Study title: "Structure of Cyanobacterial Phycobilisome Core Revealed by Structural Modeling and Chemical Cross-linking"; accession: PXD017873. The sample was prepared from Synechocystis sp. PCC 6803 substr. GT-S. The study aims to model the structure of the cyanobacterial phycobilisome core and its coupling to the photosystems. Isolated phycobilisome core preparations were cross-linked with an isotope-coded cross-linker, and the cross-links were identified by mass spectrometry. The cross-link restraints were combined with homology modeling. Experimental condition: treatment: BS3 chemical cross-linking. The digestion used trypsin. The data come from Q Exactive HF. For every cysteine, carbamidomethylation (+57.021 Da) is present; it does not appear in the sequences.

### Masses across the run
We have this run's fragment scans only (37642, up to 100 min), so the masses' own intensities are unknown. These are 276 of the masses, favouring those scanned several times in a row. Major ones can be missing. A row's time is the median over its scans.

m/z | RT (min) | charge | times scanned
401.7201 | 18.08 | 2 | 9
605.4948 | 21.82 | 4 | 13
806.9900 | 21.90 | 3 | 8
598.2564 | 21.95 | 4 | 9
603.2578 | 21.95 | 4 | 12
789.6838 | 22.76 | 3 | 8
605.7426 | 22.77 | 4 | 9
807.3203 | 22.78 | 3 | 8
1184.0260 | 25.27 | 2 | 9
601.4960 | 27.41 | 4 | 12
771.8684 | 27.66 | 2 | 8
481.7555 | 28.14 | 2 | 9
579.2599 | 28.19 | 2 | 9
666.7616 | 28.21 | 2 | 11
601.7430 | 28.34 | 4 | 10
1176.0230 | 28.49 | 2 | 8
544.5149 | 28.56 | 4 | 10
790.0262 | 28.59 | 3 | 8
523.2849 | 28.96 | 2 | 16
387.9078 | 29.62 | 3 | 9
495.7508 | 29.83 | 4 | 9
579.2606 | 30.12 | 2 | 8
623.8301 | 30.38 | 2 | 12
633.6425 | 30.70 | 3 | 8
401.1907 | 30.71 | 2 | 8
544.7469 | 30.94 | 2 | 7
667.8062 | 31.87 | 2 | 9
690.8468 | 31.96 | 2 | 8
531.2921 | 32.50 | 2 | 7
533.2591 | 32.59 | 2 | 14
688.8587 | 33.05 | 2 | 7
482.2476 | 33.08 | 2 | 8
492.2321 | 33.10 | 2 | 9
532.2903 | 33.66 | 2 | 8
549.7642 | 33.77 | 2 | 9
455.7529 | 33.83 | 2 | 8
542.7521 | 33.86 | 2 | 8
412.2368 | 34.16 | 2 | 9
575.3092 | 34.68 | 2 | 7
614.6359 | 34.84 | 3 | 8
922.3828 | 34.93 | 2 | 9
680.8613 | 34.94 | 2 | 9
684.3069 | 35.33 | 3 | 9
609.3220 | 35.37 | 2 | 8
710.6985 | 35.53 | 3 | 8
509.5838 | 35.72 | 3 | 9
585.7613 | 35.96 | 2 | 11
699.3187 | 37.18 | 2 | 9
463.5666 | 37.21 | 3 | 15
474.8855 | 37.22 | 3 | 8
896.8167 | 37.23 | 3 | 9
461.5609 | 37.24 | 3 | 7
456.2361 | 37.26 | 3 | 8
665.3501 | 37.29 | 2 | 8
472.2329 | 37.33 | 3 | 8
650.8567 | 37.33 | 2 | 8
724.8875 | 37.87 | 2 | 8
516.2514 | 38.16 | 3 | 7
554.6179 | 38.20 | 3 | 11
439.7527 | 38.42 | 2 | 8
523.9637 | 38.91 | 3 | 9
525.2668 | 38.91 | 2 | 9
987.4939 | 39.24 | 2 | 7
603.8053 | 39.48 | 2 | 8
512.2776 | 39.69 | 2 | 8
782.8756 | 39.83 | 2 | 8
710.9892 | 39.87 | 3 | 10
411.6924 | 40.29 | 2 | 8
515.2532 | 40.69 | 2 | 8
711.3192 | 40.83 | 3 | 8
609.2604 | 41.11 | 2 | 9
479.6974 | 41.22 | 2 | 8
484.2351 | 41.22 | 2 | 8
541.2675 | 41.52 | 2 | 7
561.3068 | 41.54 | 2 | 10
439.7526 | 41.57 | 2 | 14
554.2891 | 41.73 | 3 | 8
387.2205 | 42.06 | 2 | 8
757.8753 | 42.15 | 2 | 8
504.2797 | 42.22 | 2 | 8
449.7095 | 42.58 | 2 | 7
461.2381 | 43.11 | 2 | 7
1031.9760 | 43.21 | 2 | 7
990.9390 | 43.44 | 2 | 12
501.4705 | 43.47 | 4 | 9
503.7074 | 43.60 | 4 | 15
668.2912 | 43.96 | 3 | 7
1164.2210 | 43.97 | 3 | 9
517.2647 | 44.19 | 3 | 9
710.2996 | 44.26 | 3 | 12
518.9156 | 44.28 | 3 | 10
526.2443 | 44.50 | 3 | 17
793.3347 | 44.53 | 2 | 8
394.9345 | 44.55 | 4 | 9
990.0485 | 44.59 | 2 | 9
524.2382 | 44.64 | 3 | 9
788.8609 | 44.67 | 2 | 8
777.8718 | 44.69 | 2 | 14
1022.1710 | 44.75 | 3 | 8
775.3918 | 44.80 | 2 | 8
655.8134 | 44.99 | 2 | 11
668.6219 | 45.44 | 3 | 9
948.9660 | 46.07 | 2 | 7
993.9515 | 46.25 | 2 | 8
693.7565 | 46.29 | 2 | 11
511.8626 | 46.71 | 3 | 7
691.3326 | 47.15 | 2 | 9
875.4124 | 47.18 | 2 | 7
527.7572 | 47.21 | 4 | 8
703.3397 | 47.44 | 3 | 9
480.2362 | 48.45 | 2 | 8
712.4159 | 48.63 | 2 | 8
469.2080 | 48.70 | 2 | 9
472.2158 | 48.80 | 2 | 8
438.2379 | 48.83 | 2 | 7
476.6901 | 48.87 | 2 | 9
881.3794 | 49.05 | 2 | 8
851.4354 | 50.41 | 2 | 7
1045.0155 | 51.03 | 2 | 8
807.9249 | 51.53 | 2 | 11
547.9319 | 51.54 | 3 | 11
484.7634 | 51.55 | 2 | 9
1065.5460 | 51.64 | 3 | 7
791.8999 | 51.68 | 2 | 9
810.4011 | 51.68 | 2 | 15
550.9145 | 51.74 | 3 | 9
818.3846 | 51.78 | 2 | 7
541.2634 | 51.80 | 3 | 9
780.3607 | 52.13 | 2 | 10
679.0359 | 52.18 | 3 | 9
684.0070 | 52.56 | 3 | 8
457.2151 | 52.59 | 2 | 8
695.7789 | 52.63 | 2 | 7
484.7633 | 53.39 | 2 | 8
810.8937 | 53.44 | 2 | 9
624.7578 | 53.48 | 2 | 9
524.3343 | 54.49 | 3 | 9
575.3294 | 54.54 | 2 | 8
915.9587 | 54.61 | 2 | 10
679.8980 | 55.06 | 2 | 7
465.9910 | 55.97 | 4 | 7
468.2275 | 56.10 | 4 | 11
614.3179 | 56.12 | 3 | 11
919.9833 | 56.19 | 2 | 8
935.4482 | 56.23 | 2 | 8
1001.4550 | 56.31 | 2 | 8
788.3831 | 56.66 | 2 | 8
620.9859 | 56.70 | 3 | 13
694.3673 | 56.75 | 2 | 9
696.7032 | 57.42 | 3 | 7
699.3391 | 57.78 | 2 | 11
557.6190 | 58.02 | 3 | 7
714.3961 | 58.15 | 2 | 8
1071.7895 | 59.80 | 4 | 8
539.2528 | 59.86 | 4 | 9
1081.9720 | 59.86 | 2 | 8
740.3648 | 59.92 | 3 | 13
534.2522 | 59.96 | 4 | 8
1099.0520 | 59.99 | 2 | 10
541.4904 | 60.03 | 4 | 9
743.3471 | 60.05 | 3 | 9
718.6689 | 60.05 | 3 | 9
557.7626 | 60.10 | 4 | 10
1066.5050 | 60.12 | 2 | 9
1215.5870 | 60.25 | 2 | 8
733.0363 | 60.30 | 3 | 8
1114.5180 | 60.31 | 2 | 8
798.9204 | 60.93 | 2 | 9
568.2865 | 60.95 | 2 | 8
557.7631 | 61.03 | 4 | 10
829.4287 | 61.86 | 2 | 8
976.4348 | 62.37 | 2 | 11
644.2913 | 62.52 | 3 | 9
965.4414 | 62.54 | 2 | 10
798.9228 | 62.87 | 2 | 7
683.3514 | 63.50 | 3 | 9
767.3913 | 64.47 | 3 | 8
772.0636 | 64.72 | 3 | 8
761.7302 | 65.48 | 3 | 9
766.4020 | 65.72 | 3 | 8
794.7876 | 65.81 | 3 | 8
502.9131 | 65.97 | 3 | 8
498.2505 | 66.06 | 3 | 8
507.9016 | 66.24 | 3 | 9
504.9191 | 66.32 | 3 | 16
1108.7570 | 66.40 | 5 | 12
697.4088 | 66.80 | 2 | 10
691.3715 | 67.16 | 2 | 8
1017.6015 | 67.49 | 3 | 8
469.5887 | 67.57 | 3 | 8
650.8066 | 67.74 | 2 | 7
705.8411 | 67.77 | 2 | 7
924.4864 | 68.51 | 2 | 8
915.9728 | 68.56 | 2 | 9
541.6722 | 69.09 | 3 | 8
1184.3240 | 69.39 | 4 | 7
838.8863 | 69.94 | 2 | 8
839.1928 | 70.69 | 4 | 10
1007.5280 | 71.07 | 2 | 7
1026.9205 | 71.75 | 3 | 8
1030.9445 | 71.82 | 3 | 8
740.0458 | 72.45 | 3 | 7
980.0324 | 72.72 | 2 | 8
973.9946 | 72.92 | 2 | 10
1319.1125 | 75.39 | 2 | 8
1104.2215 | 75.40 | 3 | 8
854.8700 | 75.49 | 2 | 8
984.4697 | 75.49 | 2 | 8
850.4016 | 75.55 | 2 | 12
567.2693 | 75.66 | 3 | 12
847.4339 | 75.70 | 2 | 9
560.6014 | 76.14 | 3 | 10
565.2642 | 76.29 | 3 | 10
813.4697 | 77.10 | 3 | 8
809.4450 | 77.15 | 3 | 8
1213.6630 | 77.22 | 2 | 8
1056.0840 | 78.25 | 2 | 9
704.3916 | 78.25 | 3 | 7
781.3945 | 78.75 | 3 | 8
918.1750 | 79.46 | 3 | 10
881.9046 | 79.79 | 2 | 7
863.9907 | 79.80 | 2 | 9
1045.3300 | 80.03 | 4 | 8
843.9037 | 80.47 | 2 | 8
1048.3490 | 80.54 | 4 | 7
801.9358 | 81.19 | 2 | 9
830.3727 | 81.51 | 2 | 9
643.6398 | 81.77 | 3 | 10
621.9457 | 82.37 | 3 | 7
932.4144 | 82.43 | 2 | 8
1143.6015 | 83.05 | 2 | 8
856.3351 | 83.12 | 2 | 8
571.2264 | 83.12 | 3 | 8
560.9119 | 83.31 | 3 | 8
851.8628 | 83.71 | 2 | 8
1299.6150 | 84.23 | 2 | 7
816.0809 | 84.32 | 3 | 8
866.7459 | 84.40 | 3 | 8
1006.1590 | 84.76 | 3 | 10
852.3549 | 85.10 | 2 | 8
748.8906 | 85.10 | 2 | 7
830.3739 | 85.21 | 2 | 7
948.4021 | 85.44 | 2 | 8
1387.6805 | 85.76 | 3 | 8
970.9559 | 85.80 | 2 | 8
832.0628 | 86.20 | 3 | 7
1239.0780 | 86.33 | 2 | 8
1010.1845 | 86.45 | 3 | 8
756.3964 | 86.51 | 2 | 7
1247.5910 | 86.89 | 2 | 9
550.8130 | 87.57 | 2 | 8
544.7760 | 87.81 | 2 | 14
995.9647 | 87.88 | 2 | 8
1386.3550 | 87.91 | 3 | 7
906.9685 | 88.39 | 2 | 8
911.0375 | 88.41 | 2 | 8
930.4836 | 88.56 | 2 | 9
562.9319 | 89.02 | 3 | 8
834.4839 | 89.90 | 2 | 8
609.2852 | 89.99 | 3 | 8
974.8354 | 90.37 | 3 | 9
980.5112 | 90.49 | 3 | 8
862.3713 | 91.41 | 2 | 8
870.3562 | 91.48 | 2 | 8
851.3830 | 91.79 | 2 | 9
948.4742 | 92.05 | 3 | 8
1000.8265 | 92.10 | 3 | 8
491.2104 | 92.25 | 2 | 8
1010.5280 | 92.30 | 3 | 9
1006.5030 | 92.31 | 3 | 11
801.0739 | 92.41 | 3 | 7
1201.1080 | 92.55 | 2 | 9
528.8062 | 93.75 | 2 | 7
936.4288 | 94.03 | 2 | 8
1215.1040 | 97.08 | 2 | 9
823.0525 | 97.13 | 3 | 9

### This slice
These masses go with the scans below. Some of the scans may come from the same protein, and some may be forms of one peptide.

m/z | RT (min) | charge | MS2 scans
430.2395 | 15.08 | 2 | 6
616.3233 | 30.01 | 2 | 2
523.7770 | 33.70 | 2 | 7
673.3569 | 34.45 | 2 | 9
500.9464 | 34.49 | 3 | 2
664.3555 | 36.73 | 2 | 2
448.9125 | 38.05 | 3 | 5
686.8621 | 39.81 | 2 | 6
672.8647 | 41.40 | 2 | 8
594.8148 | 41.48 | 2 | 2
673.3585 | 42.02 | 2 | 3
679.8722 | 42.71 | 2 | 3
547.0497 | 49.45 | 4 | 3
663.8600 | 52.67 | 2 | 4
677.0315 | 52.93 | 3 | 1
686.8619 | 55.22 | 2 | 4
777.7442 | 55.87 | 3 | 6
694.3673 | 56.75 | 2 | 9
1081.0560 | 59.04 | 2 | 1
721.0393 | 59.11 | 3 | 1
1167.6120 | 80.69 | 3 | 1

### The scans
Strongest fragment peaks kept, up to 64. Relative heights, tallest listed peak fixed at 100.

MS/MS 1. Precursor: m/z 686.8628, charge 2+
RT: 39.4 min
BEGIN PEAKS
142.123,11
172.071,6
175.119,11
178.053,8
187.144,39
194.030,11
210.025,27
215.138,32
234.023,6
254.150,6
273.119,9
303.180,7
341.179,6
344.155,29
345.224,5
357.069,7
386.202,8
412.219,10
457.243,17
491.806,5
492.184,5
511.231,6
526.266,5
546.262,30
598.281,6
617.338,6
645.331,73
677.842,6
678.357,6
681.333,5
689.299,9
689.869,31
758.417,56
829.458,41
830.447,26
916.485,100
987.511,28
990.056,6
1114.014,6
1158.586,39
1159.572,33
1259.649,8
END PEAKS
Peak labels:
ion	m/z
y1 +R	175.119
y5	546.262
y6 +V	645.331
y7 +I	758.417
y8 +A	829.458
y9 +S	916.485
y10 +A	987.511
y12 +GN	1158.586
y13 +T	1259.649
b2 +IT	215.138
b4 +GN	386.202
b5 +A	457.243
b3-H2O	254.150
b6-H2O	526.266
b7-NH3	598.281
a2	187.144
parent-NH3^2	678.357
internal GN	172.071
internal TGN	273.119
internal TGNA	344.155
Match: ITGNASAIVS[Formyl]NAAR
Posterior probability: 0.85

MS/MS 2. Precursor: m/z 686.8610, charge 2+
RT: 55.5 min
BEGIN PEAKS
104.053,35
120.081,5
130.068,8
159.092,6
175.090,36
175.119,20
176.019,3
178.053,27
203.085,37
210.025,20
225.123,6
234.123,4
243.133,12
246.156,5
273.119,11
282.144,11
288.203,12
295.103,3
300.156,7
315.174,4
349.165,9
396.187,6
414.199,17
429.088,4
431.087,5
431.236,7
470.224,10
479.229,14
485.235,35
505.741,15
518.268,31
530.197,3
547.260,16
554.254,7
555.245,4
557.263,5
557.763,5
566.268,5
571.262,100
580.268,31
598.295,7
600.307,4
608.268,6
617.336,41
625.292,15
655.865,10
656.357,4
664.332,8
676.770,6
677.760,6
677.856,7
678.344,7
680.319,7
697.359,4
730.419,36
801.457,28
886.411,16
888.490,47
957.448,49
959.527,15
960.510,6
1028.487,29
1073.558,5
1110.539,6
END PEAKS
Peak labels:
ion	m/z
y1 +R	175.119
y2 +A	246.156
y4 +NA	431.236
y5 +S	518.268
y6 +V	617.336
y7 +I	730.419
y8 +A	801.457
y9 +S	888.490
y10 +A	959.527
b2 +[Formyl]-IT	243.133
b3 +G	300.156
b4 +N	414.199
b5 +A	485.235
y6-NH3	600.307
b2-H2O	225.123
b3-H2O	282.144
b4-H2O	396.187
b6-H2O	554.254
b6-NH3	555.245
b7-H2O	625.292
b12-NH3	1110.539
parent-H2O^2	677.856
parent-NH3^2	678.344
internal TGN	273.119
Match: [Formyl]-ITGNASAIVSNAAR
Posterior probability: 0.80
Close rivals: IT[Formyl]GNASAIVSNAAR 0.10
These differ only in where the modification sits.

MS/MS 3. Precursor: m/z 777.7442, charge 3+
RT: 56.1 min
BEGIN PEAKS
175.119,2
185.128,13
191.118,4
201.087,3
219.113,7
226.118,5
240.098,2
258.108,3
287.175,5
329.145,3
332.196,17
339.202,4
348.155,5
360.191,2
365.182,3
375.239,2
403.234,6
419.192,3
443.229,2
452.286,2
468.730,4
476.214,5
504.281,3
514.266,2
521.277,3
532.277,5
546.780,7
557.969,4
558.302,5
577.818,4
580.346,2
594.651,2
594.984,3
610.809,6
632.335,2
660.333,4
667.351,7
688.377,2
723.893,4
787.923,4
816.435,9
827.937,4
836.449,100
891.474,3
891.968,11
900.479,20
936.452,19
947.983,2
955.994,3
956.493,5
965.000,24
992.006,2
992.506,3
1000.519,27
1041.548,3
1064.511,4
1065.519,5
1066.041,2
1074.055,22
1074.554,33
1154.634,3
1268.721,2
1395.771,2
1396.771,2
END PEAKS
Peak labels:
ion	m/z
y1 +R	175.119
y10^2	546.780
y11^2 +Q	610.809
y12^2 +I	667.351
y13^2 +L	723.893
y14^2 +Q	787.923
y15^2 +P	836.449
y16^2 +Q	900.479
y17^2 +E	965.000
y18^2 +A	1000.519
y19^2 +F	1074.055
b2 +AL	185.128
b3 +F	332.196
b4 +A	403.234
b5 +E	532.277
b6 +Q	660.333
y15-NH3^2	827.937
y16-H2O^2	891.474
y16-NH3^2	891.968
y17-H2O^2	955.994
y17-NH3^2	956.493
y18-NH3^2	992.006
b5-H2O	514.266
a4	375.239
a5	504.281
a6	632.335
internal FA-CO	191.118
internal AE	201.087
internal FA	219.113
internal QP	226.118
internal EQ-H2O	240.098
internal EQ	258.108
internal AEQ	329.145
internal PQL	339.202
internal FAE	348.155
internal PQLI	452.286
internal FAEQ	476.214
internal PQLIQ	580.346
y18-NH3^2 isotope	992.506
y19^2 isotope	1074.554
Match: ALFAEQPQLIQPGGNAYTSR[Methyl]R
Posterior probability: 0.75

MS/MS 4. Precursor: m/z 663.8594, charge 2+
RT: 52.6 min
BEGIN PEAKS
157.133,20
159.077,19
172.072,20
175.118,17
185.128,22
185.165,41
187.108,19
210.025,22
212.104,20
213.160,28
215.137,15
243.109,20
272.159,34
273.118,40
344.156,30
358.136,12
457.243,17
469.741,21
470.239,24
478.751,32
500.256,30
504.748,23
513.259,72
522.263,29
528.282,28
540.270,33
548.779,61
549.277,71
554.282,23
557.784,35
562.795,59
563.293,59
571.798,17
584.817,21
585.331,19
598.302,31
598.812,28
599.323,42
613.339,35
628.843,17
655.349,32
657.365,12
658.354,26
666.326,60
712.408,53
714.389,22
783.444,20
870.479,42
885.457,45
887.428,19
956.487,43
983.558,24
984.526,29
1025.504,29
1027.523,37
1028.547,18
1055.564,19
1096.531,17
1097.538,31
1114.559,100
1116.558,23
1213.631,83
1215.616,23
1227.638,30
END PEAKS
Compared with scan 1, the neutral mass is about 46.01 Da lighter. The peaks in common include scan 1's b2, b5 and y1. Moved by the same mass: that scan's y5 to 500.256, y6 to 599.323, y7 to 712.408, y8 to 783.444, y9 to 870.479.
Peak labels:
ion	m/z
y1 +R	175.118
y5	500.256
y6 +V	599.323
y7 +I	712.408
y8 +A	783.444
y9 +S	870.479
y11 +NA	1055.564
y11^2	528.282
y13 +TG	1213.631
b2 +IT	215.137
b3 +G	272.159
b5 +NA	457.243
y13-H2O^2	598.302
y13-NH3^2	598.812
parent-NH3^2	655.349
internal GNA	243.109
internal TGN	273.118
internal TGNA	344.156
Match: ITGNASAIVS[Dehydrated]NAAR
Posterior probability: 0.85

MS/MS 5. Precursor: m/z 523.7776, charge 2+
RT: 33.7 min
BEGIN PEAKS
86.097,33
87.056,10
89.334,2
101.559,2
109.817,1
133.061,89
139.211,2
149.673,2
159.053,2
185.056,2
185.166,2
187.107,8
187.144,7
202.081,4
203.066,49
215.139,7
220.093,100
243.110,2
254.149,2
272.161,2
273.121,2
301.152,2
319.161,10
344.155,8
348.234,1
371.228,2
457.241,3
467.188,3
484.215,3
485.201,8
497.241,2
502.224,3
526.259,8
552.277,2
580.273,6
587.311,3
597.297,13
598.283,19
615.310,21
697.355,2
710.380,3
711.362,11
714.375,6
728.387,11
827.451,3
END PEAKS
Against scan 4, the neutral mass is about 280.16 Da lighter. Recurring here: that scan's b2, b3 and b5. Moved by the same mass: scan 4's y5 to 220.093 (y2 here), y6 to 319.161 (y3 here).
Peak labels:
ion	m/z
y1 +N	133.061
y2 +S	220.093
y3 +V	319.161
b2 +IT	215.139
b3 +G	272.161
b5 +NA	457.241
b7 +SA	615.310
b8 +I	728.387
y2-H2O	202.081
y2-NH3	203.066
y3-H2O	301.152
b3-H2O	254.149
b6-H2O	526.259
b7-H2O	597.297
b7-NH3	598.283
b8-H2O	710.380
b8-NH3	711.362
a2	187.144
a7	587.311
internal VS	187.107
internal GNA	243.110
internal TGN	273.121
internal TGNA	344.155
internal SAIV	371.228
imm. L/I	86.097
imm. N	87.056
Match: ITGNASAIVSN
Posterior probability: 0.99

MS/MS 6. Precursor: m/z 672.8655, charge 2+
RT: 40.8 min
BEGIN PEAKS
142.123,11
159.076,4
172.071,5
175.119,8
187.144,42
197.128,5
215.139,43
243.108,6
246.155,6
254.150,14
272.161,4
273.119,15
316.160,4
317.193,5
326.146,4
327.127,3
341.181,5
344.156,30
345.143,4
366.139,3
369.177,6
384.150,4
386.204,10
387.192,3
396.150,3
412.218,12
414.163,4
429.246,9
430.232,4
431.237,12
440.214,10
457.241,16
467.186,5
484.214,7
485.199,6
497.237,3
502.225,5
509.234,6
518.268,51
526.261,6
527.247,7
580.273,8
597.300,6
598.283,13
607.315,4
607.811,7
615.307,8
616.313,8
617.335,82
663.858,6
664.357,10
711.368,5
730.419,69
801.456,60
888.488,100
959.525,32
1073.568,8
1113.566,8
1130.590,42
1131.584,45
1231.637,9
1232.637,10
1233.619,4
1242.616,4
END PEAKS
Against scan 4, this peptide measures about 18.01 Da heavier. The peaks in common include that scan's b2, b3, b5 and y1. Shifted by that mass: scan 4's y5 to 518.268, y6 to 617.335, y7 to 730.419, y8 to 801.456, y9 to 888.488.
Peak labels:
ion	m/z
y1 +R	175.119
y2 +A	246.155
y3 +A	317.193
y4 +N	431.237
y5 +S	518.268
y6 +V	617.335
y7 +I	730.419
y8 +A	801.456
y9 +S	888.488
y10 +A	959.525
y11 +N	1073.568
y12 +G	1130.590
y13 +T	1231.637
b2 +IT	215.139
b3 +G	272.161
b4 +N	386.204
b5 +A	457.241
b7 +SA	615.307
y12-NH3	1113.566
y13-H2O^2	607.315
y13-NH3^2	607.811
b2-H2O	197.128
b3-H2O	254.150
b4-NH3	369.177
b5-NH3	440.214
b6-H2O	526.261
b6-NH3	527.247
b7-H2O	597.300
b7-NH3	598.283
b8-NH3	711.368
a2	187.144
a5	429.246
parent-H2O^2	663.858
parent-NH3^2	664.357
internal TG	159.076
internal GN	172.071
internal GNA	243.108
internal TGN	273.119
internal TGNA	344.156
y12 isotope	1131.584
y13 isotope	1232.637
Match: ITGNASAIVSNAAR
Posterior probability: 0.99

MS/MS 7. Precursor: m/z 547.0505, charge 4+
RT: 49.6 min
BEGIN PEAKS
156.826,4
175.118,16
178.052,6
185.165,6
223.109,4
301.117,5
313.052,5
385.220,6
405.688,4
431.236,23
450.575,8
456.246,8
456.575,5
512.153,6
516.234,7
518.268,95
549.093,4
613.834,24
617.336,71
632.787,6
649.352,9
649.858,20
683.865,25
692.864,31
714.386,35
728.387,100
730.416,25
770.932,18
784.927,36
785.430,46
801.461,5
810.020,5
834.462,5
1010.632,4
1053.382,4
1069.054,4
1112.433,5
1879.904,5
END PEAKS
Compared with scan 6, this peptide measures about 840.46 Da heavier. Recurring here: scan 6's y1, y4, y5, y6, y7 and y8.
Peak labels:
ion	m/z
y1 +R	175.118
y4 +NAA	431.236
y5 +S	518.268
y6 +V	617.336
y7 +I	730.416
y8 +A	801.461
b3 +RID	385.220
b11^2	613.834
b12^2 +A	649.352
b13^2 +S	692.864
b14^2 +A	728.387
b15^2 +I	784.927
b16^2 +V	834.462
b13-H2O^2	683.865
b15^2 isotope	785.430
Match: RIDSVNRITGNASAIVSNAAR
Posterior probability: 0.90

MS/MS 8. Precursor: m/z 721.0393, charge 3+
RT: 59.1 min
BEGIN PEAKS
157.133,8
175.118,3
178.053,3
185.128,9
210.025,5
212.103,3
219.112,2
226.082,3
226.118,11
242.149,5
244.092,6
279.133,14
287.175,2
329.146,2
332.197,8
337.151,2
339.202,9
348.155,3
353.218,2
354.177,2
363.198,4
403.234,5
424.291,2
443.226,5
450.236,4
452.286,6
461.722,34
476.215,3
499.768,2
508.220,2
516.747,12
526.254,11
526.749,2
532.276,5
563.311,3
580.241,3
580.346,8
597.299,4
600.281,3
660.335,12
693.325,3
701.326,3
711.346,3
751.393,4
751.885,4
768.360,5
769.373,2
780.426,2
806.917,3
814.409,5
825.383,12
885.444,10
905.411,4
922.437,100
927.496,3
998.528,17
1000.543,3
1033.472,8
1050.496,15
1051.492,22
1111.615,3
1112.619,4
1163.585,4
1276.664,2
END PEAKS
Peak labels:
ion	m/z
y1 +R	175.118
y3 +TS	363.198
y5 +AY	597.299
y6 +N	711.346
y7 +G	768.360
y8 +G	825.383
y9 +P	922.437
y9^2	461.722
y10 +Q	1050.496
y11 +I	1163.585
y12 +L	1276.664
y14^2 +PQ	751.393
b2 +AL	185.128
b3 +F	332.197
b4 +A	403.234
b5 +E	532.276
b6 +Q	660.335
b8 +PQ	885.444
b9 +L	998.528
b10 +I	1111.615
y6-H2O	693.325
y9-NH3	905.411
y10-NH3	1033.472
y10-H2O^2	516.747
a2	157.133
internal PGG	212.103
internal FA	219.112
internal QP	226.118
internal QL	242.149
internal AEQ	329.146
internal PQL	339.202
internal FAE	348.155
internal QPQ	354.177
internal PQLI	452.286
internal FAEQ	476.215
internal PQLIQ	580.346
b10 isotope	1112.619
Match: ALFAEQPQLIQPGGNAYTSR
Posterior probability: 0.99

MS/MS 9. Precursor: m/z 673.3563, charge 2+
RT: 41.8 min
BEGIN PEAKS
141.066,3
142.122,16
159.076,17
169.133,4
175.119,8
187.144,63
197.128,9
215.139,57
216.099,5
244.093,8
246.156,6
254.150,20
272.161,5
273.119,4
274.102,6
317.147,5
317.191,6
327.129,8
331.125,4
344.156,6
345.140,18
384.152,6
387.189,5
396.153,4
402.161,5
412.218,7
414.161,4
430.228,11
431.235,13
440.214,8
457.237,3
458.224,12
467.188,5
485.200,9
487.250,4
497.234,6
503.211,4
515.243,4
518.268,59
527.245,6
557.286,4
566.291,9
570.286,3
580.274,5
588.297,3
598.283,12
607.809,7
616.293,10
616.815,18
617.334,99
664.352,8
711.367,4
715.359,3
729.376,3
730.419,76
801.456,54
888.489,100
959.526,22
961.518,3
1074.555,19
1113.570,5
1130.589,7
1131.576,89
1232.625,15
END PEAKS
Compared with scan 6, the neutral mass is about 0.98 Da heavier. Shared peaks include scan 6's y3, y4, y5, y6, y7, y8, y9 and y10. Moved by the same mass: that scan's b4 to 387.189, b5 to 458.224, b7 to 616.293, y11 to 1074.555, y12 to 1131.576.
Peak labels:
ion	m/z
y1 +R	175.119
y2 +A	246.156
y3 +A	317.191
y4 +N	431.235
y5 +S	518.268
y6 +V	617.334
y7 +I	730.419
y8 +A	801.456
y9 +S	888.489
y10 +A	959.526
y11 +N[Deamidated]	1074.555
y12 +G	1131.576
y12^2	566.291
y13 +T	1232.625
y13^2	616.815
b2 +IT	215.139
b3 +G	272.161
b4 +N[Deamidated]	387.189
b5 +A	458.224
b7 +SA	616.293
b8 +I	729.376
y12-H2O	1113.570
y12-H2O^2	557.286
y13-H2O^2	607.809
b2-H2O	197.128
b3-H2O	254.150
b5-H2O	440.214
b6-H2O	527.245
b7-H2O	598.283
b8-H2O	711.367
a2	187.144
a5	430.228
a7	588.297
parent-H2O^2	664.352
internal TG-H2O	141.066
internal TG	159.076
internal GN[Deamidated]A	244.093
internal SNA	273.119
internal TGN[Deamidated]	274.102
internal GN[Deamidated]AS	331.125
internal SNAA	344.156
internal TGN[Deamidated]A	345.140
Match: ITGN[Deamidated]ASAIVSNAAR
Posterior probability: 0.99

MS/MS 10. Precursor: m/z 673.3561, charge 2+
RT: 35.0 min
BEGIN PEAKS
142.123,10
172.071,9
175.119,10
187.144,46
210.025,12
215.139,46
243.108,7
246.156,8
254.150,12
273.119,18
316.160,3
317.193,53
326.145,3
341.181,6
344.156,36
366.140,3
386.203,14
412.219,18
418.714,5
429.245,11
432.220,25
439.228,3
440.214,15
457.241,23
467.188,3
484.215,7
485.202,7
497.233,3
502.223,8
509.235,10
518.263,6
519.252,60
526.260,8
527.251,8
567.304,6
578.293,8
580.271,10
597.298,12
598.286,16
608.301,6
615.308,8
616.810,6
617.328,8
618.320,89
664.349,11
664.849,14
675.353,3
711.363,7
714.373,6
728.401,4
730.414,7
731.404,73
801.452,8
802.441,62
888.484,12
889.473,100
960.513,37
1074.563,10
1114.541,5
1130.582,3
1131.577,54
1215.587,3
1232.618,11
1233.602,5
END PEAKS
The same precursor as scan 9, but 7 min earlier. A modification may sit on another residue here, which would move the fragments between the two sites. Shared peaks include that scan's b2, y1, y2, y3, y11, y12, y13 and y13^2.
Peak labels:
ion	m/z
y1 +R	175.119
y2 +A	246.156
y3 +A	317.193
y4 +N[Deamidated]	432.220
y5 +S	519.252
y6 +V	618.320
y7 +I	731.404
y8 +A	802.441
y9 +S	889.473
y10 +A	960.513
y11 +N	1074.563
y12 +G	1131.577
y13 +T	1232.618
y13^2	616.810
b2 +IT	215.139
b4 +GN	386.203
b5 +A	457.241
b7 +SA	615.308
y5-NH3	502.223
y7-NH3	714.373
y12-NH3	1114.541
y13-NH3	1215.587
y13-NH3^2	608.301
b3-H2O	254.150
b5-H2O	439.228
b5-NH3	440.214
b6-H2O	526.260
b6-NH3	527.251
b7-H2O	597.298
b7-NH3	598.286
b8-NH3	711.363
a2	187.144
a5	429.245
parent-H2O^2	664.349
parent-NH3^2	664.849
internal GN	172.071
internal GNA	243.108
internal TGN	273.119
internal TGNA	344.156
Match: ITGNASAIVSN[Deamidated]AAR
Posterior probability: 0.99

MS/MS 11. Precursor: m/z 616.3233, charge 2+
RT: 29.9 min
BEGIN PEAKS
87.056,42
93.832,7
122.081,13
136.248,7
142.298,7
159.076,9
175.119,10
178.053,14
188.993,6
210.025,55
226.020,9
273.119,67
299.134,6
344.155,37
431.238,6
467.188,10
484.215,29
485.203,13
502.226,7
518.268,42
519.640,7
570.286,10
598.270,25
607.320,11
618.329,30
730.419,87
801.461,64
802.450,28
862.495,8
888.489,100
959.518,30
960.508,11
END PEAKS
Compared with scan 6, the neutral mass is about 113.08 Da lighter. Recurring here: that scan's y1, y4, y5, y7, y8, y9 and y10. Shifted by that mass: that scan's b3 to 159.076 (b2 here), b4 to 273.119 (b3 here), b5 to 344.155 (b4 here), b7 to 502.226 (b6 here).
Peak labels:
ion	m/z
y1 +R	175.119
y4 +NAA	431.238
y5 +S	518.268
y7 +IV	730.419
y8 +A	801.461
y9 +S	888.489
y10 +A	959.518
b2 +TG	159.076
b3 +N	273.119
b4 +A	344.155
b6 +SA	502.226
b6-H2O	484.215
b6-NH3	485.203
parent-H2O^2	607.320
imm. N	87.056
Match: TGNASAIVSNAAR
Posterior probability: 0.99

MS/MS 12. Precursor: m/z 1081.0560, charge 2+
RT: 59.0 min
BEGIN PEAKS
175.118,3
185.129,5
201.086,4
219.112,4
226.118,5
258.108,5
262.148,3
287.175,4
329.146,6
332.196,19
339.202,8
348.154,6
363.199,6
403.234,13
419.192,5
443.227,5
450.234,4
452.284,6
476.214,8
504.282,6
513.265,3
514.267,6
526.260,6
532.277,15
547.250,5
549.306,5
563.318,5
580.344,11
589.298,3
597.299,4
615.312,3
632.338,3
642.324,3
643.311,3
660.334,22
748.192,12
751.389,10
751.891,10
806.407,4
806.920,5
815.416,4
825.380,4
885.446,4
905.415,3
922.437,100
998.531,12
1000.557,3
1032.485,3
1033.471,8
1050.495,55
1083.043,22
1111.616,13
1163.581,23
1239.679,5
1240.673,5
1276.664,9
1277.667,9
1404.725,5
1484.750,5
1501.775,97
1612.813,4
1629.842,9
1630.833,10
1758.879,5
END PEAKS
Same neutral mass as scan 8, in a different charge state and at about the same time. Recurring here: scan 8's y3, y5, y8, y9, y10, y11, y12 and y14^2.
Peak labels:
ion	m/z
y1 +R	175.118
y2 +S	262.148
y3 +T	363.199
y4 +Y	526.260
y5 +A	597.299
y8 +GGN	825.380
y9 +P	922.437
y10 +Q	1050.495
y11 +I	1163.581
y12 +L	1276.664
y13 +Q	1404.725
y14 +P	1501.775
y14^2	751.389
y15 +Q	1629.842
y15^2	815.416
y16 +E	1758.879
b2 +AL	185.129
b3 +F	332.196
b4 +A	403.234
b5 +E	532.277
b6 +Q	660.334
b8 +PQ	885.446
b9 +L	998.531
b10 +I	1111.616
b11 +Q	1239.679
y9-NH3	905.415
y10-H2O	1032.485
y10-NH3	1033.471
y14-NH3	1484.750
y15-NH3	1612.813
y15-H2O^2	806.407
b5-H2O	514.267
b6-H2O	642.324
b6-NH3	643.311
a5	504.282
a6	632.338
internal AE	201.086
internal FA	219.112
internal QP	226.118
internal EQ	258.108
internal AEQ	329.146
internal PQL	339.202
internal FAE	348.154
internal PQLI	452.284
internal FAEQ	476.214
internal PQLIQ	580.344
y14^2 isotope	751.891
b11 isotope	1240.673
y12 isotope	1277.667
y15 isotope	1630.833
Match: ALFAEQPQLIQPGGNAYTSR
Posterior probability: 0.99

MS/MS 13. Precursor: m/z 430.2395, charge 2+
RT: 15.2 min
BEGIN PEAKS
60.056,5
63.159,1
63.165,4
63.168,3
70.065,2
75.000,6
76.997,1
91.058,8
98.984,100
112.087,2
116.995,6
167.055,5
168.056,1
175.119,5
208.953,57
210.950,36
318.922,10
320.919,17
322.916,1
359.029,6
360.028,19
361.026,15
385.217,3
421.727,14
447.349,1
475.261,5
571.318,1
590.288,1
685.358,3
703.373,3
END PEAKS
Peak labels:
ion	m/z
y1 +R	175.119
y4 +SVN	475.261
y5 +D	590.288
y6 +I	703.373
b3 +RID	385.217
b5 +SV	571.318
b6 +N	685.358
parent-NH3^2	421.727
imm. R-NH3	112.087
Match: RIDSVNR
Posterior probability: 0.90

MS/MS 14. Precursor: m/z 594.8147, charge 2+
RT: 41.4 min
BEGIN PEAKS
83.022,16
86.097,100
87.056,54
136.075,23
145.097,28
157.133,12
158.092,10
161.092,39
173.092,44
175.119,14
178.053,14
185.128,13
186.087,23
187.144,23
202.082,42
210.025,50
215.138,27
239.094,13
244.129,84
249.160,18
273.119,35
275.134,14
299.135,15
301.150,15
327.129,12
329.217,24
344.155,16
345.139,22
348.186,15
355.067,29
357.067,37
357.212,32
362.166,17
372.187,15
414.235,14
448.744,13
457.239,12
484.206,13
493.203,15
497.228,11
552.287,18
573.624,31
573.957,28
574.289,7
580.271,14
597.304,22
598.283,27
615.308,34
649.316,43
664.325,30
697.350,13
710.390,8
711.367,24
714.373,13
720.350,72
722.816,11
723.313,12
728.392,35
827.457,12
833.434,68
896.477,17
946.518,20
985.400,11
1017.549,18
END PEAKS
Against scan 5, the neutral mass is about 142.07 Da heavier. Recurring here: that scan's b2, b5, b7 and b8. Shifted by that mass: that scan's y1 to 275.134 (y3 here), y2 to 362.166 (y4 here).
Peak labels:
ion	m/z
y2 +AA	161.092
y3 +N	275.134
y4 +S	362.166
b2 +IT	215.138
b5 +GNA	457.239
b7 +SA	615.308
b8 +I	728.392
b9 +V	827.457
y4-H2O	344.155
y4-NH3	345.139
y8-H2O	714.373
b7-NH3	598.283
b8-NH3	711.367
b10-H2O	896.477
a2	187.144
internal TGN	273.119
internal VSN	301.150
internal VSNA	372.187
internal IVSN	414.235
imm. L/I	86.097
imm. N	87.056
Match: ITGNASAIVSNAA
Posterior probability: 0.99

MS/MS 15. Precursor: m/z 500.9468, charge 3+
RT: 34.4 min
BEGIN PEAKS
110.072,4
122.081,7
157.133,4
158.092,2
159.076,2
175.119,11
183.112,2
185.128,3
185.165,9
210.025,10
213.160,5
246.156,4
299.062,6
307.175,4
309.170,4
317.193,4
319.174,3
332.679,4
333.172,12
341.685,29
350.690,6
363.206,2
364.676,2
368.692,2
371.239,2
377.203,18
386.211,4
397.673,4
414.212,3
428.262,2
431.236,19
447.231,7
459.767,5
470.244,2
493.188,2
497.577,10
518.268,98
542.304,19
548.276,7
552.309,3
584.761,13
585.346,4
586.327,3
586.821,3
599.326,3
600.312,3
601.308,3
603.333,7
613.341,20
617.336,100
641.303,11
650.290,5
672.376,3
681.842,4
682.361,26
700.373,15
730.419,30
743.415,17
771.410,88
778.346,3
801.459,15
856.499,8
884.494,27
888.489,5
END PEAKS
Compared with scan 6, this peptide measures about 156.10 Da heavier. Shared peaks include scan 6's y2, y3, y4, y5, y6, y7, y8 and y9. Moved by the same mass: that scan's b2 to 371.239 (b3 here), b3 to 428.262 (b4 here), b4 to 542.304 (b5 here), b5 to 613.341 (b6 here), b7 to 771.410 (b8 here).
Peak labels:
ion	m/z
y1 +R	175.119
y2 +A	246.156
y3 +A	317.193
y4 +N	431.236
y5 +S	518.268
y6 +V	617.336
y6^2	309.170
y7 +I	730.419
y8 +A	801.459
y9 +S	888.489
b3 +RIT	371.239
b4 +G	428.262
b5 +N	542.304
b6 +A	613.341
b6^2	307.175
b7 +S	700.373
b7^2	350.690
b8 +A	771.410
b8^2	386.211
b9 +I	884.494
y1-NH3	158.092
y4-NH3	414.212
y6-H2O	599.326
y6-NH3	600.312
b7-H2O	682.361
b7-H2O^2	341.685
b8-H2O^2	377.203
a6	585.346
a7	672.376
a8	743.415
a9	856.499
internal AI-CO	157.133
internal TG	159.076
internal AI	185.128
internal IV-CO	185.165
internal IV	213.160
Match: RITGNASAIVSNAAR
Posterior probability: 0.99

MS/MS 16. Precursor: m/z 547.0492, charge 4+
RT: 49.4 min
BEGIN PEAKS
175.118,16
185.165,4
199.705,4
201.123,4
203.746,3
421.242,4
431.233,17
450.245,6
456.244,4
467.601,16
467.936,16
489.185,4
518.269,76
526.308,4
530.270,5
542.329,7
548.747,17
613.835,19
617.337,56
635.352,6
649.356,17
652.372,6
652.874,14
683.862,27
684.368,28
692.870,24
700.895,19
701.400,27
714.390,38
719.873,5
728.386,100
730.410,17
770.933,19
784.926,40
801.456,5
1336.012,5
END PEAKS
Same precursor as scan 7 and at about the same time. The peaks in common include that scan's b14^2, b15^2, y1, y4, y5, y6, y7 and y8.
Peak labels:
ion	m/z
y1 +R	175.118
y4 +NAA	431.233
y5 +S	518.269
y6 +V	617.337
y7 +I	730.410
y8 +A	801.456
b7^2	421.242
b11^2	613.835
b12^2 +A	649.356
b13^2 +S	692.870
b14^2 +A	728.386
b15^2 +I	784.926
b13-H2O^2	683.862
b13-NH3^2	684.368
b14-NH3^2	719.873
Match: RIDSVNRITGNASAIVSNAAR
Posterior probability: 0.90

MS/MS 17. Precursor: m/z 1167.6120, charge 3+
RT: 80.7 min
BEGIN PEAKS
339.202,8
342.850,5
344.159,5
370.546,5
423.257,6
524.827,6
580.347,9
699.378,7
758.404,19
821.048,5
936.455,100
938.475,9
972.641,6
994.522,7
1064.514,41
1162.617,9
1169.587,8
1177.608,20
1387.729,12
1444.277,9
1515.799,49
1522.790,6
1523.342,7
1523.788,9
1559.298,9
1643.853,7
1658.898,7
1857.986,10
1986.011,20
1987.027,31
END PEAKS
Peak labels:
ion	m/z
y9	936.455
y10 +Q	1064.514
y11 +I	1177.608
y14 +PQL	1515.799
y14^2	758.404
y15 +Q	1643.853
y29^2	1522.790
b15^2	699.378
b19	1857.986
b20 +Q	1986.011
b23^2 +PQL	1162.617
internal PQL	339.202
internal TGNA	344.159
internal PQLIQ	580.347
b20 isotope	1987.027
Match: ITGNASAIVSNAARALFAEQPQLIQPGGNAYTSR[Methyl]
Posterior probability: 0.35

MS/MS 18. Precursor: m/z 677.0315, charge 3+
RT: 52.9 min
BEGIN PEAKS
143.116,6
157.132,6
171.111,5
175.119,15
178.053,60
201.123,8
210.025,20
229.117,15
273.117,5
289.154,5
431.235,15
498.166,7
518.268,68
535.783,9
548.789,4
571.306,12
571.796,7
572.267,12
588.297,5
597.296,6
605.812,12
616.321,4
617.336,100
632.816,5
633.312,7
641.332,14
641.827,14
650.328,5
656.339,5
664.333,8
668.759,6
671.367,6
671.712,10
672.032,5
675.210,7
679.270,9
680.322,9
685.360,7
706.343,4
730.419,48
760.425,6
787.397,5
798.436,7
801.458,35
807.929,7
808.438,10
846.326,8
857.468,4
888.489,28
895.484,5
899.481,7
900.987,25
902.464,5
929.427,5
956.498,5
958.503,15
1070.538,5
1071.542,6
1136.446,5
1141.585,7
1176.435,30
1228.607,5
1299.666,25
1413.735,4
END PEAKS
Against scan 16, this peptide measures about 156.10 Da lighter. The peaks in common include that scan's y1, y4, y5, y6, y7 and y8. Moved by the same mass, divided by the ion's charge: that scan's b11^2 to 535.783 (b10^2 here), b12^2 to 571.306 (b11^2 here), b14^2 to 650.328 (b13^2 here).
Peak labels:
ion	m/z
y1 +R	175.119
y4 +NAA	431.235
y5 +S	518.268
y6 +V	617.336
y7 +I	730.419
y8 +A	801.458
y9 +S	888.489
y13^2	616.321
y16^2 +NRI	807.929
y17^2 +V	857.468
y18^2 +S	900.987
y19^2 +D	958.503
b2 +ID	229.117
b6	685.360
b7 +I	798.436
b8 +T	899.481
b9 +G	956.498
b10 +N	1070.538
b10^2	535.783
b11 +A	1141.585
b11^2	571.306
b12 +S	1228.607
b13 +A	1299.666
b13^2	650.328
b12-H2O^2	605.812
b13-H2O^2	641.332
b13-NH3^2	641.827
a2	201.123
parent-NH3^3	671.367
internal TGN	273.117
y16^2 isotope	808.438
b10 isotope	1071.542
Match: IDSVNRITGNASAIVSNAAR
Posterior probability: 0.99

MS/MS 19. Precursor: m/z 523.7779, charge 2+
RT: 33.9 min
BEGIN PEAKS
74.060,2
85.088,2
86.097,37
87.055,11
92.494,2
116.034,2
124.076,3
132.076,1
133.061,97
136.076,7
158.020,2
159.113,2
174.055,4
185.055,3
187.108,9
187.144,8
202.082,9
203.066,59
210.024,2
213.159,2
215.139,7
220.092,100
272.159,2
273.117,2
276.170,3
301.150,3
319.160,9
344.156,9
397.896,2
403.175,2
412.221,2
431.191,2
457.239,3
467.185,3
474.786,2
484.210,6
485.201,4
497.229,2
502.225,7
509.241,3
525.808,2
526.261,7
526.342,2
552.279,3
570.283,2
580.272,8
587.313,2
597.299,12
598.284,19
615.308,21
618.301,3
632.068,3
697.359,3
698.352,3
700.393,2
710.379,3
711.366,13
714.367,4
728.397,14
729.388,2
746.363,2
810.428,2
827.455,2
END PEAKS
The same precursor as scan 5 and at about the same time. The peaks in common include scan 5's b2, b3, b5, b7, b8, y1, y2 and y3.
Peak labels:
ion	m/z
y1 +N	133.061
y2 +S	220.092
y3 +V	319.160
b2 +IT	215.139
b3 +G	272.159
b5 +NA	457.239
b7 +SA	615.308
b8 +I	728.397
b9 +V	827.455
y1-NH3	116.034
y2-H2O	202.082
y2-NH3	203.066
y3-H2O	301.150
b6-H2O	526.261
b7-H2O	597.299
b7-NH3	598.284
b8-H2O	710.379
b8-NH3	711.366
b9-NH3	810.428
a2	187.144
a7	587.313
a8	700.393
internal VS-CO	159.113
internal VS	187.108
internal IV	213.159
internal TGN	273.117
internal TGNA	344.156
imm. T	74.060
imm. L/I	86.097
imm. N	87.055
Match: ITGNASAIVSN
Posterior probability: 0.99

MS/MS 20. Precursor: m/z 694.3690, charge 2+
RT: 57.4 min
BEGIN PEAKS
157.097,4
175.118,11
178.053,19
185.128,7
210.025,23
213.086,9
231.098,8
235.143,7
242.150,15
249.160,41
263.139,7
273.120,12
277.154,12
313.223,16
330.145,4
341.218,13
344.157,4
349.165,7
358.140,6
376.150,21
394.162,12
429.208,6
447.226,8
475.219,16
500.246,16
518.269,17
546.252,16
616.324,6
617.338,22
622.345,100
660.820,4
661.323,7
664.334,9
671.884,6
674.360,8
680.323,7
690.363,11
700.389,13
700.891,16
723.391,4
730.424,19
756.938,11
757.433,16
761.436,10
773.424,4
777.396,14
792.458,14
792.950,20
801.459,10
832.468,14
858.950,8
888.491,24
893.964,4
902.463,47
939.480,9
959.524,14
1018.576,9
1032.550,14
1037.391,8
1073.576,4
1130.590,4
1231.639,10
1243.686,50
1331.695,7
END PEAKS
Against scan 6, this peptide measures about 43.01 Da heavier. The peaks in common include that scan's y6, y7, y8, y9, y10, y11, y12 and y13. Moved by the same mass: that scan's b4 to 429.208, b5 to 500.246.
Peak labels:
ion	m/z
y1 +R	175.118
y5	518.269
y6 +V	617.338
y7 +I	730.424
y8 +A	801.459
y9 +S	888.491
y10 +A	959.524
y11 +N	1073.576
y12 +G	1130.590
y13 +T	1231.639
y13^2	616.324
b1 +[Carbamyl]-I	157.097
b4 +TGN	429.208
b5 +A	500.246
b10-H2O	939.480
Match: [Carbamyl]-ITGNASAIVSNAAR
Posterior probability: 0.90

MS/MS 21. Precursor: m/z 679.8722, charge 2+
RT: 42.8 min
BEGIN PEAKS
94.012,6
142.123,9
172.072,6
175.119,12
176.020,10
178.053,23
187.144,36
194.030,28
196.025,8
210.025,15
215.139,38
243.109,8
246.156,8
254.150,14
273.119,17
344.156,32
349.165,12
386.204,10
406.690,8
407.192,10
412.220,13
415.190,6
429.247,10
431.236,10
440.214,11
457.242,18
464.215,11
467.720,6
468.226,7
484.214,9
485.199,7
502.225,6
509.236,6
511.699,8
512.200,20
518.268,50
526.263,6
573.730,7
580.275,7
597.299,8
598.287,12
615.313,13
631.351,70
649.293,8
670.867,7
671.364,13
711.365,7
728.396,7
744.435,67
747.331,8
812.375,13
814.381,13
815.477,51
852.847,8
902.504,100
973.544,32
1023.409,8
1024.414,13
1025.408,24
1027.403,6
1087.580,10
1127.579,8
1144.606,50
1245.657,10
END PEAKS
Peak labels: none
Match: not identified

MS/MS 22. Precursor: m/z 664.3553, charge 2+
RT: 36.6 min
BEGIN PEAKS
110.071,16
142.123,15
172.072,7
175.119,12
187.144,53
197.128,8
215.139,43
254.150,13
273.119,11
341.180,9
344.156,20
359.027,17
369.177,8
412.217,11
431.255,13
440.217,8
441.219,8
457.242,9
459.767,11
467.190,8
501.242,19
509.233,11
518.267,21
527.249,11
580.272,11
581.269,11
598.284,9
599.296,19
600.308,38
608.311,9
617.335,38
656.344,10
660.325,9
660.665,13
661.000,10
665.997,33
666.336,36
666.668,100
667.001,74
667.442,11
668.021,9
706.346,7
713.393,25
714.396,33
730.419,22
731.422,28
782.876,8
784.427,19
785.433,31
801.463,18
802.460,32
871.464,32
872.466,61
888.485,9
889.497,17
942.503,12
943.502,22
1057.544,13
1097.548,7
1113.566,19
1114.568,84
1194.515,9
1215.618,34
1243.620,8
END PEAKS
Peak labels: none
Match: not identified

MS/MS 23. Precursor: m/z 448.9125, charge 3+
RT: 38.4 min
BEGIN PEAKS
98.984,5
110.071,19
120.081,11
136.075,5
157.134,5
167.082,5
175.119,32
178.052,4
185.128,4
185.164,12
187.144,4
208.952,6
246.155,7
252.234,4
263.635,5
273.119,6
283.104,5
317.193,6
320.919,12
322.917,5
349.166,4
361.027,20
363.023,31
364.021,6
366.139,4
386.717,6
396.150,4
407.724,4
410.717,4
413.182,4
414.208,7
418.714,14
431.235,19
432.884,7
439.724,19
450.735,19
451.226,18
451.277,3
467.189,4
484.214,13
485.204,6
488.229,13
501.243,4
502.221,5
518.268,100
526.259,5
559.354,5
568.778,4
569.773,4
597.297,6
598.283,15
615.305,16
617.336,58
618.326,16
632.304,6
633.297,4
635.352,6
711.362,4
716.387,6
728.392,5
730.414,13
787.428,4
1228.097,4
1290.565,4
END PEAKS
The same neutral mass as scan 6, in a different charge state, but 2 min earlier. Recurring here: that scan's b7, y1, y2, y3, y4, y5, y6 and y7.
Peak labels:
ion	m/z
y1 +R	175.119
y2 +A	246.155
y3 +A	317.193
y4 +N	431.235
y5 +S	518.268
y6 +V	617.336
y7 +I	730.414
b7	615.305
b8 +I	728.392
y4-NH3	414.208
y5-NH3	501.243
b6-H2O	526.259
b7-H2O	597.297
b7-NH3	598.283
b8-NH3	711.362
a2	187.144
internal AI-CO	157.134
internal AI	185.128
internal TGN	273.119
Match: ITGNASAIVSNAAR
Posterior probability: 0.99

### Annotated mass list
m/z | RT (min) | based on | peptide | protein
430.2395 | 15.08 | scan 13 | RIDSVNR | cpcB
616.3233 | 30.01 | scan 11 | TGNASAIVSNAAR | cpcB
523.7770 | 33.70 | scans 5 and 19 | ITGNASAIVSN | cpcB
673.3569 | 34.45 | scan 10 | ITGNASAIVSN[Deamidated]AAR | cpcB
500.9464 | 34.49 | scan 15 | RITGNASAIVSNAAR | cpcB
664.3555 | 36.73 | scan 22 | unknown | -
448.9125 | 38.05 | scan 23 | ITGNASAIVSNAAR | cpcB
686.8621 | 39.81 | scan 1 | ITGNASAIVS[Formyl]NAAR | cpcB
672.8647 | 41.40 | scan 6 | ITGNASAIVSNAAR | cpcB
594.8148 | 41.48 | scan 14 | ITGNASAIVSNAA | cpcB
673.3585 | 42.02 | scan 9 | ITGN[Deamidated]ASAIVSNAAR | cpcB
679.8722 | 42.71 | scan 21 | unknown | -
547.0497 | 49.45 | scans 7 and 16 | RIDSVNRITGNASAIVSNAAR | cpcB
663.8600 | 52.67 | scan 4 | ITGNASAIVS[Dehydrated]NAAR | cpcB
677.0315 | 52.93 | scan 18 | IDSVNRITGNASAIVSNAAR | cpcB
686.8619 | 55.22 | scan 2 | [Formyl]-ITGNASAIVSNAAR (site uncertain) | cpcB
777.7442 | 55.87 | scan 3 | ALFAEQPQLIQPGGNAYTSR[Methyl]R (uncertain) | cpcB, if the peptide is right
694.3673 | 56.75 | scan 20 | [Carbamyl]-ITGNASAIVSNAAR | cpcB
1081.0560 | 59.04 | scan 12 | ALFAEQPQLIQPGGNAYTSR | cpcB
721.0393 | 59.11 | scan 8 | ALFAEQPQLIQPGGNAYTSR | cpcB
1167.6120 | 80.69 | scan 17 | ITGNASAIVSNAARALFAEQPQLIQPGGNAYTSR[Methyl] (only a guess) | cpcB, if the peptide is right

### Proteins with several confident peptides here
- Scans 1, 2, 4, 5, 6, 7, 8, 9, 10, 11, 12, 13, 14, 15, 16, 18, 19, 20 and 23: 9 peptides of C-phycocyanin beta subunit (cpcB, Q54714). These scans cover residues 37-77 of its 172 residues. Scans 3 and 17 may belong here too.